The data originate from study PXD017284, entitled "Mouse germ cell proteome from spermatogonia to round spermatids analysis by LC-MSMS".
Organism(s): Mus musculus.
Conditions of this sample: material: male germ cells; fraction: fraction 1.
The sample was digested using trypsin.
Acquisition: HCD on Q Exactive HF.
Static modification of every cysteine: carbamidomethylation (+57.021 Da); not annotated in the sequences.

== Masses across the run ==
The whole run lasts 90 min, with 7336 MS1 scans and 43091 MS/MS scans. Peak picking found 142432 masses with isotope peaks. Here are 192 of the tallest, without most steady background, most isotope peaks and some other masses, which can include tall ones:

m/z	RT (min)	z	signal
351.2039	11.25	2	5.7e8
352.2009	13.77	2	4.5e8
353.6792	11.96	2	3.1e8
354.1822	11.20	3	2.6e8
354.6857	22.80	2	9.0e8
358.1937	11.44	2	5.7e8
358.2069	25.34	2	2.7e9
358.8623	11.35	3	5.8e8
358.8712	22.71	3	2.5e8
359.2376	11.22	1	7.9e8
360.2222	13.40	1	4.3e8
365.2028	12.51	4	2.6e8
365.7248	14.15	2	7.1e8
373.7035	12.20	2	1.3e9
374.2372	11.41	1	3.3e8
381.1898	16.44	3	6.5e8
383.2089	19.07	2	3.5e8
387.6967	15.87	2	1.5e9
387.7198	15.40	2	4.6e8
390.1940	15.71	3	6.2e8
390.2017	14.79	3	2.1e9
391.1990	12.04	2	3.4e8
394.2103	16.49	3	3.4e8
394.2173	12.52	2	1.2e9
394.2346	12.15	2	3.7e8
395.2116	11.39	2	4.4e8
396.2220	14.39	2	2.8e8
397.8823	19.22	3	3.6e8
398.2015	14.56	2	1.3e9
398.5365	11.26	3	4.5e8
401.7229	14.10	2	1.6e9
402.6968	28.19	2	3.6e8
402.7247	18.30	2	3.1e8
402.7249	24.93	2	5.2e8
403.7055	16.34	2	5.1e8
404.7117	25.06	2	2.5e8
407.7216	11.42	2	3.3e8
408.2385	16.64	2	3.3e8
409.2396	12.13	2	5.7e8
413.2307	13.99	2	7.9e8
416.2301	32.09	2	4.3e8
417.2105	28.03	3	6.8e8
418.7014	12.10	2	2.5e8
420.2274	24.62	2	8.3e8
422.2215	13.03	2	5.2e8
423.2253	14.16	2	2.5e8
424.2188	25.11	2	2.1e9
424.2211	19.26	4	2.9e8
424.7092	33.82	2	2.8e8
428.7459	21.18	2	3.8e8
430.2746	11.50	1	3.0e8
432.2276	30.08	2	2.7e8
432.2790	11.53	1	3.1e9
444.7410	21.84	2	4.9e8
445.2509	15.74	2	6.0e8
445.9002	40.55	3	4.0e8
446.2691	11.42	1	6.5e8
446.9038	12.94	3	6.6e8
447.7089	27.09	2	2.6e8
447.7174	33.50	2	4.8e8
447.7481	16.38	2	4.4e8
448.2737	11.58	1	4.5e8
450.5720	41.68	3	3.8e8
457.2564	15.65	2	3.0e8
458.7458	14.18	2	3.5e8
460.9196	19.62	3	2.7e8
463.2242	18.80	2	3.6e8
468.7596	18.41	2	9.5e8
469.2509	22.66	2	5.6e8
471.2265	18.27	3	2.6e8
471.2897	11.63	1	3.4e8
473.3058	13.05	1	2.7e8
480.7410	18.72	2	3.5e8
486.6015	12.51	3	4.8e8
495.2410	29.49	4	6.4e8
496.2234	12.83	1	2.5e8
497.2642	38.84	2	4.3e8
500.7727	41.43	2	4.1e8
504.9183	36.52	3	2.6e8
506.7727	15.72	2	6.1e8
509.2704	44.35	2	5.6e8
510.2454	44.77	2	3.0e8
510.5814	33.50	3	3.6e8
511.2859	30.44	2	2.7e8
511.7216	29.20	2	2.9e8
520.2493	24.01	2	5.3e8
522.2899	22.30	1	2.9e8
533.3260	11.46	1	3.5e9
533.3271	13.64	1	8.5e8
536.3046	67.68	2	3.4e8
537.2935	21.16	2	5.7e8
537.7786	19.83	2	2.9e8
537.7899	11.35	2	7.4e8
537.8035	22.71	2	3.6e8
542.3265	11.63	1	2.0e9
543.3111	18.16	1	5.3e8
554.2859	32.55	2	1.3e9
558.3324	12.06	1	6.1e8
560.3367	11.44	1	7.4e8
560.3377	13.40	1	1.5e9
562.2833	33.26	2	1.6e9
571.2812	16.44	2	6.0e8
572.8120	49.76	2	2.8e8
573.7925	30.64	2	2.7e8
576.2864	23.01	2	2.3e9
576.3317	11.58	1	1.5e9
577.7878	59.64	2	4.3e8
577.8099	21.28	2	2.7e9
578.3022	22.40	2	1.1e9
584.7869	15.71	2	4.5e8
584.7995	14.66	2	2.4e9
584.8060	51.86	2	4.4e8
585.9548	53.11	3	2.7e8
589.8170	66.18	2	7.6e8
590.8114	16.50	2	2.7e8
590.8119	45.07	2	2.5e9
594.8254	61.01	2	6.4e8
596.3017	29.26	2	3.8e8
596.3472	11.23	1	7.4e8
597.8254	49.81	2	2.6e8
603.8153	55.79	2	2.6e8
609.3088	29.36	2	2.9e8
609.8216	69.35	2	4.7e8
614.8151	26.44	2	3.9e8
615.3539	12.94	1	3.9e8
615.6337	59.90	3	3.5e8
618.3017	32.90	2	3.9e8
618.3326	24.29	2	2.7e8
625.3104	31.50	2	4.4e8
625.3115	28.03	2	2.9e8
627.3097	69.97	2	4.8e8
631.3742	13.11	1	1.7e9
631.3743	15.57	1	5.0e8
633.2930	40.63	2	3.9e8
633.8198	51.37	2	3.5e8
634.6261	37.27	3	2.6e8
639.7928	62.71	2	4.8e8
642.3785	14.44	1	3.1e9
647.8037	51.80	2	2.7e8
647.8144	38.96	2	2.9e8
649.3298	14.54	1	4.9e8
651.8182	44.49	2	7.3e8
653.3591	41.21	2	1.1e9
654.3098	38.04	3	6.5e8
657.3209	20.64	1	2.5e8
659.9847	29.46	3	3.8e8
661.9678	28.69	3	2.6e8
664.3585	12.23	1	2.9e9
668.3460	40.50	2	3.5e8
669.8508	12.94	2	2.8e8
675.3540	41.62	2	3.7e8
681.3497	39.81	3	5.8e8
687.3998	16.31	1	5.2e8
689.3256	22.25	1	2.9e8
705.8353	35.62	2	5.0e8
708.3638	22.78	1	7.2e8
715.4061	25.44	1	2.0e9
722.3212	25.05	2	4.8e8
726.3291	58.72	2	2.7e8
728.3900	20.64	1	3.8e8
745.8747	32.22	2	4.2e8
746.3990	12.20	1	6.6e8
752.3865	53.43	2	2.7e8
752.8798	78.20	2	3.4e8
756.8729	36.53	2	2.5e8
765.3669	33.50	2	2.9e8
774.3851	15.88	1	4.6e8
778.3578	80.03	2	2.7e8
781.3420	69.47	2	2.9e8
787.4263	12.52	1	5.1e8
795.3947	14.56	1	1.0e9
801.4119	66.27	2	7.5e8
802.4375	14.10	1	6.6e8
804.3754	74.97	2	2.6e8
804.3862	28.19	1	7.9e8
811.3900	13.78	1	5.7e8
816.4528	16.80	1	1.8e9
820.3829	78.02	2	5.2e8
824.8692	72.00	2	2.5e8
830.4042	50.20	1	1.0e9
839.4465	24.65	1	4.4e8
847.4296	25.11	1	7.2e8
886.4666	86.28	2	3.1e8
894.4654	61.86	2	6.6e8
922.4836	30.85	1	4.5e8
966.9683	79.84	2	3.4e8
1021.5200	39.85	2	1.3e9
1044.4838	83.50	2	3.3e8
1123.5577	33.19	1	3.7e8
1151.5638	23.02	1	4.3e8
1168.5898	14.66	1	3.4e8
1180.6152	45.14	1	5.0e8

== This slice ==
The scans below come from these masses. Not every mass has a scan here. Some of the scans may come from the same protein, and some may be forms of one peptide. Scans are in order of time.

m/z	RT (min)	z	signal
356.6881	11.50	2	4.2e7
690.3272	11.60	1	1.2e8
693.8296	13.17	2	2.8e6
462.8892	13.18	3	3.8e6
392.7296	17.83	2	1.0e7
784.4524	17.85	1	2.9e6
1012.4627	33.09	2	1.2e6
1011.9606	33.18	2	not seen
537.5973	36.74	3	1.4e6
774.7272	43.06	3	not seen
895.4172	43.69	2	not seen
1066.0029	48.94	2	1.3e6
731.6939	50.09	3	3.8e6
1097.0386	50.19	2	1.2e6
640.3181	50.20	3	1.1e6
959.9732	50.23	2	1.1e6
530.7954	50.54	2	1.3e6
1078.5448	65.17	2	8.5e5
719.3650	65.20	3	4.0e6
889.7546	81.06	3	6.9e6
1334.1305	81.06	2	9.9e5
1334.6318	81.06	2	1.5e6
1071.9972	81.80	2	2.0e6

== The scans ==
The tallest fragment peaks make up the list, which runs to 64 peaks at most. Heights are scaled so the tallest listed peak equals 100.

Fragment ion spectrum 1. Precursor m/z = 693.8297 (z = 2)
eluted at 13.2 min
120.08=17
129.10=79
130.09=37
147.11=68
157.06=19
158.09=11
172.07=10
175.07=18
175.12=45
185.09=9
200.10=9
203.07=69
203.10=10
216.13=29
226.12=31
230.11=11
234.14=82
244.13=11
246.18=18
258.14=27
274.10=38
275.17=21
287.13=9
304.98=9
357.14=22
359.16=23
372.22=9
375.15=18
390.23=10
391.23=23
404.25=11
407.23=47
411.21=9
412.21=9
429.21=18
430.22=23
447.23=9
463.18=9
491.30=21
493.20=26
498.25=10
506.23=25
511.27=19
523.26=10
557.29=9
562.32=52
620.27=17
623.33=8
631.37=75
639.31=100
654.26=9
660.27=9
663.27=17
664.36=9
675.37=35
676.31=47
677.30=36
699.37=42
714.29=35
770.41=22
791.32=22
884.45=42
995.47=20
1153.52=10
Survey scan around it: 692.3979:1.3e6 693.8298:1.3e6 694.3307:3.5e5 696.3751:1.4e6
Potential peptides:
#1 SDATQNAHGTGISK | very high, 99%
From: Forkhead box protein J3 (Foxj3, Q8BUR3)
Fragment annotation: 129.10 y1-H2O | 130.09 y1-NH3 | 147.11 y1 | 175.07 a2 | 203.07 b2 | 216.13 y2-H2O | 234.14 y2 | 258.14 int GIS | 274.10 b3 | 357.14 b4-H2O | 375.15 b4 | 404.25 y4 | 498.25 y10-NH3^2 | 557.29 y11^2 | 562.32 y6 | 699.37 y7 | 770.41 y8 | 884.45 y9 | 995.47 y10-NH3 | 1153.52 b12

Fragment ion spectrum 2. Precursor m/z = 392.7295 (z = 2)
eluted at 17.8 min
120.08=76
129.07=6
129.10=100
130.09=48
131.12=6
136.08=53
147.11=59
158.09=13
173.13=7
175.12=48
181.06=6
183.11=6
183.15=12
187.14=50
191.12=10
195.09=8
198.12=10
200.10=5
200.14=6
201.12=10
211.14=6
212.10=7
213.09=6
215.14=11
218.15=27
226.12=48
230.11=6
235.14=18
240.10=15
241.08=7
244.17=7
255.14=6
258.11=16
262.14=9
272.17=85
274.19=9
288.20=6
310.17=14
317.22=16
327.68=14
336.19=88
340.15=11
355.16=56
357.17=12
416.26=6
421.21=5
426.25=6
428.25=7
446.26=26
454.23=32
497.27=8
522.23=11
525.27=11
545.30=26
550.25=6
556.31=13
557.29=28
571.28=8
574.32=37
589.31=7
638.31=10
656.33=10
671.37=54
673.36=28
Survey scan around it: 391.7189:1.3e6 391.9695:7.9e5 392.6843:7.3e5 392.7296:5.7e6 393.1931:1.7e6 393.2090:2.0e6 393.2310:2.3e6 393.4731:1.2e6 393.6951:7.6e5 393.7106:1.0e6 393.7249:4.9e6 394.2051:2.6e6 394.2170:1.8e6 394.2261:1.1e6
Potential peptides:
#1 LPQEVAK | very high, 99%
From: Deoxynucleoside triphosphate triphosphohydrolase SAMHD1 (Samhd1, Q60710)
Fragment annotation: 129.10 y1-H2O | 130.09 y1-NH3 | 147.11 y1 | 183.15 a2 | 200.14 y2-H2O | 201.12 y2-NH3 | 211.14 b2 | 218.15 y2 | 317.22 y3 | 327.68 y6-NH3^2 | 336.19 y6^2 | 355.16 int PQE | 357.17 int QEV | 428.25 y4-H2O | 446.26 y4 | 454.23 int PQEV | 525.27 int PQEVA | 556.31 y5-H2O | 557.29 y5-NH3 | 574.32 y5 | 671.37 y6

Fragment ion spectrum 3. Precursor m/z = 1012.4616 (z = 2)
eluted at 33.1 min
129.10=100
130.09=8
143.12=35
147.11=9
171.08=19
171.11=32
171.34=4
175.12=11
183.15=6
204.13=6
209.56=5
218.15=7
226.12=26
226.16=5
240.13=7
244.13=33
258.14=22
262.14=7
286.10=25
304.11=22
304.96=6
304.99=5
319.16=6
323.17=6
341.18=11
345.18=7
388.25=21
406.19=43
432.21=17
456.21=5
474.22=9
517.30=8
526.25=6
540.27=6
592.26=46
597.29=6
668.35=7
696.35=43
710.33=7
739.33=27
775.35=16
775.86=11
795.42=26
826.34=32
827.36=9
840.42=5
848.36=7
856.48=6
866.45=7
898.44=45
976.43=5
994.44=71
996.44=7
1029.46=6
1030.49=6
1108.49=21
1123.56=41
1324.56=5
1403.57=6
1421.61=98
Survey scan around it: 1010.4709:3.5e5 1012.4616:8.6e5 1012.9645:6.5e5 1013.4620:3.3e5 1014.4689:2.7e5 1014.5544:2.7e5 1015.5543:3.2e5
Potential peptides:
#1 GISTDKPSENPASFGESGDK isolated at M+1 | very high, 99%
From: Synergin gamma (Synrg, Q5SV85)
Fragment annotation: 129.10 y1-H2O | 130.09 y1-NH3 | 143.12 a2 | 147.11 y1 | 171.11 b2 | 226.16 int KP | 240.13 b3-H2O | 244.13 y2-H2O | 258.14 b3 | 262.14 y2 | 286.10 int STD-H2O | 304.11 int STD | 319.16 y3 | 341.18 b4-H2O | 345.18 int TDK | 406.19 y4 | 432.21 int STDK | 456.21 b5-H2O | 474.22 b5 | 592.26 y6 | 739.33 y7 | 775.35 y15^2 | 826.34 y8 | 976.43 y10-H2O | 994.44 y10 | 1029.46 b10 | 1108.49 y11 | 1324.56 y13 | 1421.61 y14

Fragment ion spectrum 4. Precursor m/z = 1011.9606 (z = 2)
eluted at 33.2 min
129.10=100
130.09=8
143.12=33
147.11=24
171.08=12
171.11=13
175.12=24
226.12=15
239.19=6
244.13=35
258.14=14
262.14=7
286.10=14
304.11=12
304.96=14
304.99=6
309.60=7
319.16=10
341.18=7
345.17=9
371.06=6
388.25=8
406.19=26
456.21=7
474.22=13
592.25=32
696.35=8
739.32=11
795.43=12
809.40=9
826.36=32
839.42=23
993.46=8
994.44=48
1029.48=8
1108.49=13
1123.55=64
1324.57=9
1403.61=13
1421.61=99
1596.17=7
Potential peptides:
#1 GISTDKPSENPASFGESGDK | very high, 99%
From: Synergin gamma (Synrg, Q5SV85)
Fragment annotation: 129.10 y1-H2O | 130.09 y1-NH3 | 143.12 a2 | 147.11 y1 | 171.11 b2 | 244.13 y2-H2O | 258.14 b3 | 262.14 y2 | 286.10 int STD-H2O | 304.11 int STD | 319.16 y3 | 341.18 b4-H2O | 345.17 int TDK | 406.19 y4 | 456.21 b5-H2O | 474.22 b5 | 592.25 y6 | 739.32 y7 | 826.36 y8 | 994.44 y10 | 1029.48 b10 | 1108.49 y11 | 1324.57 y13 | 1403.61 y14-H2O | 1421.61 y14

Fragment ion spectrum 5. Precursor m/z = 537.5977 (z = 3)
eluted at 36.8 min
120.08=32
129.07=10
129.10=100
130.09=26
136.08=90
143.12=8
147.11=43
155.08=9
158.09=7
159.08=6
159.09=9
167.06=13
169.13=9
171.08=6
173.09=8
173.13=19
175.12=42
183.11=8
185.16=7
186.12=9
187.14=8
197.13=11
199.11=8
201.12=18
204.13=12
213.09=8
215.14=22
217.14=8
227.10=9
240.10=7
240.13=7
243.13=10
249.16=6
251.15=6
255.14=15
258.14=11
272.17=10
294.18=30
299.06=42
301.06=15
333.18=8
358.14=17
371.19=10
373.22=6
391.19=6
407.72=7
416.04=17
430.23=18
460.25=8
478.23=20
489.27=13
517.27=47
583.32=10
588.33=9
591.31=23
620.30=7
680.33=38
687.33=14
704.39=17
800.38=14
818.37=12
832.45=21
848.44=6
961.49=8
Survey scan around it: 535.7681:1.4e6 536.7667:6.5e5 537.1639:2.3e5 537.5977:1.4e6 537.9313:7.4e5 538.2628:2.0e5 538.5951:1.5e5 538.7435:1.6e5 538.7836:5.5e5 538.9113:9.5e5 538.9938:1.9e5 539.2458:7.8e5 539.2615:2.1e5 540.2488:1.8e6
Potential peptides:
#1 KQTEAEMLYGSTPR | very high, 99%
From: Protein regulator of cytokinesis 1 (Prc1, Q99K43)
Fragment annotation: 120.08 b2-H2O^2 | 136.08 immonium Y | 158.09 y1-NH3 | 175.12 y1 | 240.13 b2-NH3 | 255.14 y2-NH3 | 272.17 y2 | 373.22 y3 | 460.25 y4 | 517.27 y5 | 680.33 y6 | 687.33 b6 | 818.37 b7

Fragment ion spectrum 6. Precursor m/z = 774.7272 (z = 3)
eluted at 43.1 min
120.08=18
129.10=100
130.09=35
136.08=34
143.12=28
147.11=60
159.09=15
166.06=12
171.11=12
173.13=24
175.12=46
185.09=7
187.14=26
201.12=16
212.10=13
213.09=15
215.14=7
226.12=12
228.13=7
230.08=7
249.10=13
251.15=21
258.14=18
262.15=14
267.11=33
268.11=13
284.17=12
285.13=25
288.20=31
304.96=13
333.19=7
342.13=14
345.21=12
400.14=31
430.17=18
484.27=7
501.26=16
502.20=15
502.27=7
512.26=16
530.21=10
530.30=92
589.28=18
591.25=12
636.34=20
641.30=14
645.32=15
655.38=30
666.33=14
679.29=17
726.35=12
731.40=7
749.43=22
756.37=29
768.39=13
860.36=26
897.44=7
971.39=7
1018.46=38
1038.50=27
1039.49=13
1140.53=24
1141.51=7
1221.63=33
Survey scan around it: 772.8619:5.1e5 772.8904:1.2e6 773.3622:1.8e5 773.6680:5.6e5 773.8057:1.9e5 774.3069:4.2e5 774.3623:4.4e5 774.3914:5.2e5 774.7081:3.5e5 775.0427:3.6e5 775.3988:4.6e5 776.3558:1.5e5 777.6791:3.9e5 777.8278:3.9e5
Potential peptides:
#1 KNALLDPNTTLDQEEVQQHK isolated at M+1 | high, 90%
From: Forkhead box protein J3 (Foxj3, Q8BUR3)
Fragment annotation: 129.10 y1-H2O | 130.09 y1-NH3 | 147.11 y1 | 226.12 b2-NH3 | 284.17 y2 | 484.27 b9^2 | 655.38 b6 | 768.39 y6 | 897.44 y7 | 1140.53 y9

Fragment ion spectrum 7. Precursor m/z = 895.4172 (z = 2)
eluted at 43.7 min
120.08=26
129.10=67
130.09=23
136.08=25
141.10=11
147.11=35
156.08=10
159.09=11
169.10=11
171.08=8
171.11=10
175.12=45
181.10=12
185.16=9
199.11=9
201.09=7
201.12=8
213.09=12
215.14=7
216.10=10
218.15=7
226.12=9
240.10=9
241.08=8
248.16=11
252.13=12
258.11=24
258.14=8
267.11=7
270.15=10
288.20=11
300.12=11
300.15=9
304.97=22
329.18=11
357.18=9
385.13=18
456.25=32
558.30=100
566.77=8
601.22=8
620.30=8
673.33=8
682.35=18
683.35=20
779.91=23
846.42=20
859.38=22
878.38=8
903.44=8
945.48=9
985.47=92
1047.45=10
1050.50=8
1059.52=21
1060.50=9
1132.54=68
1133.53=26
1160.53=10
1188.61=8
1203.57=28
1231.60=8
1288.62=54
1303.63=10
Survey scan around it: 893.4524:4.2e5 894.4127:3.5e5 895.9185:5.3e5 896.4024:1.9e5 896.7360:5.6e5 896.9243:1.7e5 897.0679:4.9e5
Potential peptides:
#1 EESGVGVFPSQDPAQSR | high, 90%
From: Synergin gamma (Synrg, Q5SV85)
Fragment annotation: 120.08 immonium F | 175.12 y1 | 241.08 b2-H2O | 385.13 b4-H2O | 558.30 y5 | 566.77 y10^2 | 673.33 y6 | 985.47 y9 | 1132.54 y10 | 1231.60 y11 | 1288.62 y12
Probably mixed in: PDSWDKDVYPEPPSR, 2+, precursor 894.41. Ions: 213.09 b2 | 300.12 b3 | 456.25 y4 | 601.22 b5 | 682.35 y6

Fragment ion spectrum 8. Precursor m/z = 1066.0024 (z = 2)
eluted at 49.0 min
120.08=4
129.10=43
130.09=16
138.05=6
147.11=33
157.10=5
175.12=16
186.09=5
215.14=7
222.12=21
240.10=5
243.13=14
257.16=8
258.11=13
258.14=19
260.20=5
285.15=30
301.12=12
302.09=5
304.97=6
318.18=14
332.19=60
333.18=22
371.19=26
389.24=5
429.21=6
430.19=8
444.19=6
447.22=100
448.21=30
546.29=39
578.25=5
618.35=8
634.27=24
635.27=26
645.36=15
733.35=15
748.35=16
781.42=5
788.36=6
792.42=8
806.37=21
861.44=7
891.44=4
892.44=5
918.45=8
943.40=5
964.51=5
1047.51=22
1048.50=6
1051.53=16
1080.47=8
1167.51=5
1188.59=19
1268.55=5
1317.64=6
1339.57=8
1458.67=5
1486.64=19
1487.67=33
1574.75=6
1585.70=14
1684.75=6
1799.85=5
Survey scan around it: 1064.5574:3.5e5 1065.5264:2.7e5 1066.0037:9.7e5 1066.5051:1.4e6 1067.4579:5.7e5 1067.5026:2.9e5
Potential peptides:
#1 IEQWEQEHSTAFVVN[+0.9840]GQK | high, 95%
From: Protein regulator of cytokinesis 1 (Prc1, Q99K43)
Fragment annotation: 120.08 immonium F | 129.10 y1-H2O | 130.09 y1-NH3 | 147.11 y1 | 186.09 int GQ | 215.14 a2 | 240.10 int EQ-H2O | 243.13 b2 | 257.16 y2-H2O | 258.11 int EQ | 258.14 y2-NH3 | 318.18 int AFV | 332.19 y3 | 371.19 b3 | 429.21 y4-H2O | 430.19 y4-NH3 | 444.19 int EQW | 447.22 y4 | 546.29 y5 | 645.36 y6 | 792.42 y7 | 964.51 y9 | 1051.53 y10 | 1080.47 b8 | 1167.51 b9 | 1188.59 y11 | 1268.55 b10 | 1317.64 y12 | 1339.57 b11 | 1486.64 b12 | 1574.75 y14 | 1585.70 b13

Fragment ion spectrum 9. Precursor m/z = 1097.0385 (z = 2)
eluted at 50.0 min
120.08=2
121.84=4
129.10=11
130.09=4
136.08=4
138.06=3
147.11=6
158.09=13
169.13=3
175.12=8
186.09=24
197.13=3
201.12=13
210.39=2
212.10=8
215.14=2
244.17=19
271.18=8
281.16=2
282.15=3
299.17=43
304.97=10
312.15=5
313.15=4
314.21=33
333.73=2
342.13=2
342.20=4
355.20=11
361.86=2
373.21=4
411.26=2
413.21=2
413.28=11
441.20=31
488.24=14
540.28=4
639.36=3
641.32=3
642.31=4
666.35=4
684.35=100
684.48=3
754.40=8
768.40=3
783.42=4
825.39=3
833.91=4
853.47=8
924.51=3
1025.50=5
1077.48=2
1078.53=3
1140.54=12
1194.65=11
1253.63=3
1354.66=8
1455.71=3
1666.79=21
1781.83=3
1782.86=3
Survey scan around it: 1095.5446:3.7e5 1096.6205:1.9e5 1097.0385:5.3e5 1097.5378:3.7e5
Potential peptides:
#1 NALLDPNTTLDQEEVQQHK | very high, 99%
From: Forkhead box protein J3 (Foxj3, Q8BUR3)
Fragment annotation: 129.10 y1-H2O | 130.09 y1-NH3 | 147.11 y1 | 158.09 a2 | 186.09 b2 | 271.18 a3 | 281.16 b3-H2O | 282.15 b3-NH3 | 299.17 b3 | 313.15 int PNT | 342.20 int LLD | 540.28 y4 | 639.36 y5 | 642.31 int PNTTLD | 768.40 y6 | 825.39 y14-NH3^2 | 833.91 y14^2 | 1025.50 y8 | 1140.54 y9 | 1253.63 y10 | 1354.66 y11 | 1455.71 y12 | 1666.79 y14 | 1781.83 b16

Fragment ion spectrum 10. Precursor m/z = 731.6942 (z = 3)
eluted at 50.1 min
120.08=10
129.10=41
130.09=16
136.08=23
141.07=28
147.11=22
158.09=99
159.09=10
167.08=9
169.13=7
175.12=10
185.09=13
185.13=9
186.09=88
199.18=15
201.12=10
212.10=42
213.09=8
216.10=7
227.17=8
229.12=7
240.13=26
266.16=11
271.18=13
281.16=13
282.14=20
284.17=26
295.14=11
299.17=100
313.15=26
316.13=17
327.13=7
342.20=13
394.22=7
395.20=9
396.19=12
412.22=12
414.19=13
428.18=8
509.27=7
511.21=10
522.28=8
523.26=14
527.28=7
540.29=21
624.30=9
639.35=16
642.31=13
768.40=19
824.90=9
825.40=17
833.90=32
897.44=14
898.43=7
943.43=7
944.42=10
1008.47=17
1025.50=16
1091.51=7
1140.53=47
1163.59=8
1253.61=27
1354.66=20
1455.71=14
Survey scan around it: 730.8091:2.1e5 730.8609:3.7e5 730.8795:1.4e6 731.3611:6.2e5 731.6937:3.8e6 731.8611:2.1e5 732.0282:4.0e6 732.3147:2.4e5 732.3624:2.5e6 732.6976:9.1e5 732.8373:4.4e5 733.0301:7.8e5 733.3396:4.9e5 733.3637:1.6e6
Same neutral mass as scan 9, in a different charge state and at about the same time. Recurring here: that scan's y5, y6, y8, y9, y10, y11, y12 and y14^2.
Potential peptides:
#1 NALLDPNTTLDQEEVQQHK | very high, 99%
From: Forkhead box protein J3 (Foxj3, Q8BUR3)
Fragment annotation: 129.10 y1-H2O | 130.09 y1-NH3 | 147.11 y1 | 158.09 a2 | 185.09 int DP-CO | 185.13 int AL | 186.09 b2 | 199.18 int LL-CO | 201.12 int LD-CO | 212.10 int PN | 213.09 int DP | 216.10 int NT | 227.17 int LL | 229.12 int LD | 266.16 y2-H2O | 271.18 a3 | 281.16 b3-H2O | 282.14 b3-NH3 | 284.17 y2 | 295.14 int PNT-H2O | 299.17 b3 | 313.15 int PNT | 327.13 int DPN | 342.20 int LLD | 394.22 y3-H2O | 395.20 y3-NH3 | 412.22 y3 | 428.18 int DPNT | 509.27 b5-H2O | 522.28 y4-H2O | 523.26 y4-NH3 | 527.28 b5 | 540.29 y4 | 639.35 y5 | 642.31 int PNTTLD | 768.40 y6 | 824.90 y14-H2O^2 | 825.40 y14-NH3^2 | 833.90 y14^2 | 897.44 y7 | 1008.47 y8-NH3 | 1025.50 y8 | 1140.53 y9 | 1253.61 y10 | 1354.66 y11 | 1455.71 y12

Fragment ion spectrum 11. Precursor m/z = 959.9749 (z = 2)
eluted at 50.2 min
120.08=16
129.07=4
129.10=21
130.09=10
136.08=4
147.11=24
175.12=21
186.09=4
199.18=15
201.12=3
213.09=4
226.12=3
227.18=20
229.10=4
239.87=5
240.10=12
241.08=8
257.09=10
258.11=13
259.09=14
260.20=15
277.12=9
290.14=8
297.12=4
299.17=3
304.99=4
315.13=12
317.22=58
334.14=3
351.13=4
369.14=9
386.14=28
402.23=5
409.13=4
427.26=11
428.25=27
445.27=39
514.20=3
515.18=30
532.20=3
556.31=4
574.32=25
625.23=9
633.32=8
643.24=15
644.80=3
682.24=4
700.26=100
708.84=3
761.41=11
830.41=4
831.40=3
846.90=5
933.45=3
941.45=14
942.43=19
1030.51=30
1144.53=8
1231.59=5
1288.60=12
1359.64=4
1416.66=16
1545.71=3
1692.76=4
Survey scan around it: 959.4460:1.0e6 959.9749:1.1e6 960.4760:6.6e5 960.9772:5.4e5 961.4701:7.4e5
Potential peptides:
#1 LLFEGAGSNPGDKTLEDR | very high, 99%
From: V-type proton ATPase subunit d 1 (Atp6v0d1, P51863)
Fragment annotation: 120.08 immonium F | 175.12 y1 | 186.09 int GAG | 199.18 a2 | 227.18 b2 | 240.10 int EGA-H2O | 258.11 int EGA | 290.14 y2 | 315.13 int EGAG | 334.14 int FEG | 633.32 y5 | 644.80 y12^2 | 708.84 y14^2 | 761.41 y6 | 846.90 y16^2 | 933.45 y8 | 1030.51 y9 | 1231.59 y11 | 1288.60 y12 | 1359.64 y13 | 1416.66 y14 | 1545.71 y15 | 1692.76 y16

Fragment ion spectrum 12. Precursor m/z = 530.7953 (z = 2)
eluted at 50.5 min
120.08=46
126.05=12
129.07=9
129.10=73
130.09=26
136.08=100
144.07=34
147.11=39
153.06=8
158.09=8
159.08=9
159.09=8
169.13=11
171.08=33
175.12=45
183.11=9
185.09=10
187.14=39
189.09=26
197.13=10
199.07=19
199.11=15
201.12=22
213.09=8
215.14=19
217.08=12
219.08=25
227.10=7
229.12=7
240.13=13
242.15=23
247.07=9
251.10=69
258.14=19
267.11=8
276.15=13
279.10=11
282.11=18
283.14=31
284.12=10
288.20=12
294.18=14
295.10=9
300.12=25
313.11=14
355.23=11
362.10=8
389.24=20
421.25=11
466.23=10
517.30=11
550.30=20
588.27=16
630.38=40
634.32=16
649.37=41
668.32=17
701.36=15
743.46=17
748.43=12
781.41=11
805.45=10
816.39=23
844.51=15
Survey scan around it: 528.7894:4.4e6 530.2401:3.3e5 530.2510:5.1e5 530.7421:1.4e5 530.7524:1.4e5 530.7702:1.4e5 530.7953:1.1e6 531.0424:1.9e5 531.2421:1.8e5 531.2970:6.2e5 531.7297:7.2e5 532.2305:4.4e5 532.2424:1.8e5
Potential peptides:
#1 DTTILQLEK | very high, 99%
From: Protein regulator of cytokinesis 1 (Prc1, Q99K43)
Fragment annotation: 129.10 y1-H2O | 130.09 y1-NH3 | 147.11 y1 | 189.09 a2 | 199.07 b2-H2O | 217.08 b2 | 258.14 y2-H2O | 276.15 y2 | 300.12 b3-H2O | 355.23 int ILQ | 389.24 y3 | 517.30 y4 | 630.38 y5 | 743.46 y6 | 844.51 y7
Probably mixed in: DMDLYSYR, 2+, precursor 531.73. Ions: 175.12 y1 | 247.07 b2 | 362.10 b3 | 588.27 y4 | 701.36 y5 | 816.39 y6

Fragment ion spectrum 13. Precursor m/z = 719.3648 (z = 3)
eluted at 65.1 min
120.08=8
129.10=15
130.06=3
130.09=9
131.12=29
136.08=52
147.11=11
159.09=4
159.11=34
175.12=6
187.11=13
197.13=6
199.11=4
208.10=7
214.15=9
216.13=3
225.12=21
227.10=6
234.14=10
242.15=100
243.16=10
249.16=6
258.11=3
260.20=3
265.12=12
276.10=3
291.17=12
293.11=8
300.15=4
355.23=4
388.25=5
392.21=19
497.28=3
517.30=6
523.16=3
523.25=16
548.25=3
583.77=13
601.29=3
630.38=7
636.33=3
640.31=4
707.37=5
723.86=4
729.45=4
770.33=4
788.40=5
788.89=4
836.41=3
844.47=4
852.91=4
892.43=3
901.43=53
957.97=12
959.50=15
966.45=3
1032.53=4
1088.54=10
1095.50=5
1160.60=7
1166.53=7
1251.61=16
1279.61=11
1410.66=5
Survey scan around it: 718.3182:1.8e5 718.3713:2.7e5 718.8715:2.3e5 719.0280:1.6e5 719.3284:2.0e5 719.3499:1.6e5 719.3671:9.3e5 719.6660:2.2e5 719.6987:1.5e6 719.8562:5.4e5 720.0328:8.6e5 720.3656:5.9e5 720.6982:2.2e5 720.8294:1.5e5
Potential peptides:
#1 LQIPEEEREPVEAIMTGSK | very high, 99%
From: Protein regulator of cytokinesis 1 (Prc1, Q99K43)
Fragment annotation: 129.10 y1-H2O | 130.09 y1-NH3 | 147.11 y1 | 197.13 int PV | 199.11 int PE-CO | 214.15 a2 | 216.13 y2-H2O | 225.12 b2-NH3 | 227.10 int PE | 234.14 y2 | 242.15 b2 | 291.17 y3 | 300.15 int VEA | 355.23 b3 | 392.21 y4 | 523.25 y5 | 601.29 y16^3 | 636.33 y6 | 707.37 y7 | 723.86 y13^2 | 770.33 int PEEERE | 836.41 y8 | 852.91 y15^2 | 892.43 y16-H2O^2 | 901.43 y16^2 | 957.97 y17^2 | 1032.53 y10

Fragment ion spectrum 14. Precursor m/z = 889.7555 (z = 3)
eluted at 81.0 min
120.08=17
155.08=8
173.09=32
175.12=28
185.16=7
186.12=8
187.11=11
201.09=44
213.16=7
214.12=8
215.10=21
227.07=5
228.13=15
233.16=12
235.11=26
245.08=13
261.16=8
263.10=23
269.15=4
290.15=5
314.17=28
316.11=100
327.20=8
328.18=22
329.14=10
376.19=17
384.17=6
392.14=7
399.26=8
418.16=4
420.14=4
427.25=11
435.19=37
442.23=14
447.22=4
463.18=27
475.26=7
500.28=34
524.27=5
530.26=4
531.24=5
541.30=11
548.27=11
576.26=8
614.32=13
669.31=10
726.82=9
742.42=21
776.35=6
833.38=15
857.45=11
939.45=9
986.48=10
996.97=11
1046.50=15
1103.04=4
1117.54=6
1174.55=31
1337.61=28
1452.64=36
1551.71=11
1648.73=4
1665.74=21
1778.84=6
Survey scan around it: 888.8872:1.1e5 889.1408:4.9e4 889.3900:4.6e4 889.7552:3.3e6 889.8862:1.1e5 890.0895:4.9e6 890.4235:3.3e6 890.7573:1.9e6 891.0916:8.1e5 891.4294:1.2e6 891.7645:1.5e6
Potential peptides:
#1 AEDFIVDVINVDYGMEDKNPIDR | very high, 99%
From: Deoxynucleoside triphosphate triphosphohydrolase SAMHD1 (Samhd1, Q60710)
Fragment annotation: 120.08 immonium F | 173.09 a2 | 175.12 y1 | 185.16 int IV-CO | 186.12 int NV-CO | 187.11 int VD-CO | 201.09 b2 | 213.16 int IV | 214.12 int NV | 215.10 int VD | 227.07 int ED-H2O | 228.13 int IN | 233.16 int FI-CO | 235.11 int DF-CO | 245.08 int ED | 261.16 int FI | 263.10 int DF | 290.15 y2 | 314.17 int VDV | 316.11 b3 | 327.20 int VIN | 328.18 int IVD | 329.14 int NVD | 376.19 int DFI | 392.14 int EDF | 427.25 int IVDV | 435.19 a4 | 442.23 int DVIN | 463.18 b4 | 475.26 int DFIV | 500.28 y4 | 548.27 a5 | 576.26 b5 | 614.32 y5 | 669.31 y11^2 | 726.82 y12^2 | 742.42 y6 | 776.35 y13^2 | 833.38 y14^2 | 857.45 y7 | 939.45 y16^2 | 986.48 y8 | 996.97 y17^2 | 1046.50 y18^2 | 1103.04 y19^2 | 1117.54 y9 | 1174.55 y10 | 1337.61 y11 | 1452.64 y12 | 1551.71 y13 | 1648.73 y14-NH3 | 1665.74 y14 | 1778.84 y15

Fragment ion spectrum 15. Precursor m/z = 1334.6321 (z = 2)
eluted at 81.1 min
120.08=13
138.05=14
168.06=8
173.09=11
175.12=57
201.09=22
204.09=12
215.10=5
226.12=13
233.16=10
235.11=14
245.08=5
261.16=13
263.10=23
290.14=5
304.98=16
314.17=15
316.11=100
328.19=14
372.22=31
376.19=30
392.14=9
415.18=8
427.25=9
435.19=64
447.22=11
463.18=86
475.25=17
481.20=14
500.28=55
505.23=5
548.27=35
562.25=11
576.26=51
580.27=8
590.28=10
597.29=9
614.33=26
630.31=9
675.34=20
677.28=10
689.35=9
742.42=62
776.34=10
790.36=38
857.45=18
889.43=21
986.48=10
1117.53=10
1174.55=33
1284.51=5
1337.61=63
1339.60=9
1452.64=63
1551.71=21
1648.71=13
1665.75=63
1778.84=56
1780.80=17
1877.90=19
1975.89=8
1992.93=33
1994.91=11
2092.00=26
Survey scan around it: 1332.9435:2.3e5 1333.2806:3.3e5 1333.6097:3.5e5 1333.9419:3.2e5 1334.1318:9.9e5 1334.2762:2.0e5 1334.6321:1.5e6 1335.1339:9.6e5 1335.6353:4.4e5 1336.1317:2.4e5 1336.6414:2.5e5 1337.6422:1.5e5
Potential peptides:
#1 AEDFIVDVINVDYGMEDKNPIDR isolated at M+1 | very high, 99%
From: Deoxynucleoside triphosphate triphosphohydrolase SAMHD1 (Samhd1, Q60710)
Fragment annotation: 120.08 immonium F | 173.09 a2 | 175.12 y1 | 201.09 b2 | 215.10 int VD | 233.16 int FI-CO | 235.11 int DF-CO | 245.08 int ED | 261.16 int FI | 263.10 int DF | 290.14 y2 | 314.17 int VDV | 316.11 b3 | 328.19 int IVD | 376.19 int DFI | 392.14 int EDF | 427.25 int IVDV | 435.19 a4 | 463.18 b4 | 475.25 int DFIV | 500.28 y4 | 505.23 int EDFI | 548.27 a5 | 576.26 b5 | 597.29 y5-NH3 | 614.33 y5 | 675.34 b6 | 742.42 y6 | 790.36 b7 | 857.45 y7 | 889.43 b8 | 986.48 y8 | 1117.53 y9 | 1174.55 y10 | 1337.61 y11 | 1452.64 y12 | 1551.71 y13 | 1648.71 y14-NH3 | 1665.75 y14 | 1778.84 y15 | 1877.90 y16 | 1975.89 y17-NH3 | 1992.93 y17 | 2092.00 y18

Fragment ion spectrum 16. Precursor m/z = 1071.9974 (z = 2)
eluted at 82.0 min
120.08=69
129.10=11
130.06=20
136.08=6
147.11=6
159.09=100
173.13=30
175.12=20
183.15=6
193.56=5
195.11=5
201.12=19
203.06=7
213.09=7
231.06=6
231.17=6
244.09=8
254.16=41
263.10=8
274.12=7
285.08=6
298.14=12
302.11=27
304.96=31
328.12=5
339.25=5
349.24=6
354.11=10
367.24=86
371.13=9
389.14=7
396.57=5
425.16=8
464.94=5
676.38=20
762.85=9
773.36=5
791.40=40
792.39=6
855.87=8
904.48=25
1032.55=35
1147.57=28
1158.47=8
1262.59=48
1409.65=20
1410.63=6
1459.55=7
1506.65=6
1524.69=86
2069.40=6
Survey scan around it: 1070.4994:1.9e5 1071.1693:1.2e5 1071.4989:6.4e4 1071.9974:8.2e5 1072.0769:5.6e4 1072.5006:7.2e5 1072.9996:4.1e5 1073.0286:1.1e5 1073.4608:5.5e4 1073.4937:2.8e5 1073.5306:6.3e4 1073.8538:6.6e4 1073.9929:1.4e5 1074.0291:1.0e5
Potential peptides:
#1 RPLPPDDIQDDFDWDSIV | very high, 99%
From: Forkhead box protein J3 (Foxj3, Q8BUR3)
Fragment annotation: 120.08 immonium F | 159.09 immonium W | 173.13 int SI-CO | 195.11 int PP | 201.12 int SI | 203.06 int DS | 213.09 int PD | 231.06 int DD | 231.17 y2 | 244.09 int QD | 254.16 b2 | 263.10 int DF | 274.12 int DW-CO | 302.11 int DW | 339.25 a3 | 349.24 b3-H2O | 367.24 b3 | 371.13 int WDS-H2O | 389.14 int WDS | 425.16 int PPDD | 676.38 b6 | 762.85 b13^2 | 791.40 b7 | 904.48 b8 | 1032.55 b9 | 1147.57 b10 | 1262.59 b11 | 1409.65 b12 | 1524.69 b13

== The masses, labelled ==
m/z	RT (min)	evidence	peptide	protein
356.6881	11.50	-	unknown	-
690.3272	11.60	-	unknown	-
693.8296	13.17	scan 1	SDATQNAHGTGISK	Foxj3
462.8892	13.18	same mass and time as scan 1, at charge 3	SDATQNAHGTGISK	Foxj3
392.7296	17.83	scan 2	LPQEVAK	Samhd1
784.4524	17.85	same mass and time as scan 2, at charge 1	LPQEVAK	Samhd1
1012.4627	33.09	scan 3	GISTDKPSENPASFGESGDK isolated at M+1	Synrg
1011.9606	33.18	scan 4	GISTDKPSENPASFGESGDK	Synrg
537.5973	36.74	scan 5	KQTEAEMLYGSTPR	Prc1
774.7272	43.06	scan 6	KNALLDPNTTLDQEEVQQHK isolated at M+1	Foxj3
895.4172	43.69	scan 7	EESGVGVFPSQDPAQSR	Synrg
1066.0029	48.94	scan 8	IEQWEQEHSTAFVVN[+0.9840]GQK	Prc1
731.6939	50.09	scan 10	NALLDPNTTLDQEEVQQHK	Foxj3
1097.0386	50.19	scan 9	NALLDPNTTLDQEEVQQHK	Foxj3
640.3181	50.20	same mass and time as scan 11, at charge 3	LLFEGAGSNPGDKTLEDR	Atp6v0d1
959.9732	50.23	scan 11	LLFEGAGSNPGDKTLEDR	Atp6v0d1
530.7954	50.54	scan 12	DTTILQLEK	Prc1
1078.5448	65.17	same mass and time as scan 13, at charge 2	LQIPEEEREPVEAIMTGSK	Prc1
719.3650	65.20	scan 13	LQIPEEEREPVEAIMTGSK	Prc1
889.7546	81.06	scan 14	AEDFIVDVINVDYGMEDKNPIDR	Samhd1
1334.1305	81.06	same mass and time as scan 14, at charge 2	AEDFIVDVINVDYGMEDKNPIDR	Samhd1
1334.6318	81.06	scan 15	AEDFIVDVINVDYGMEDKNPIDR isolated at M+1	Samhd1
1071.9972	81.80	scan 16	RPLPPDDIQDDFDWDSIV	Foxj3

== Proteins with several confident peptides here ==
- Scans 1, 6, 9, 10 and 16: 4 peptides of Forkhead box protein J3 (Foxj3, Q8BUR3). These scans cover residues 42-75 and 606-623 of its 623 residues.
- Scans 2, 14 and 15: 2 peptides of Deoxynucleoside triphosphate triphosphohydrolase SAMHD1 (Samhd1, Q60710). These scans cover residues 518-524 and 537-559 of its 658 residues.
- Scans 3, 4 and 7: 2 peptides of Synergin gamma (Synrg, Q5SV85). These scans cover residues 270-286 and 515-534 of its 1306 residues.
- Scans 5, 8, 12 and 13: 4 peptides of Protein regulator of cytokinesis 1 (Prc1, Q99K43). These scans cover residues 93-101, 250-268, 410-427 and 456-469 of its 603 residues.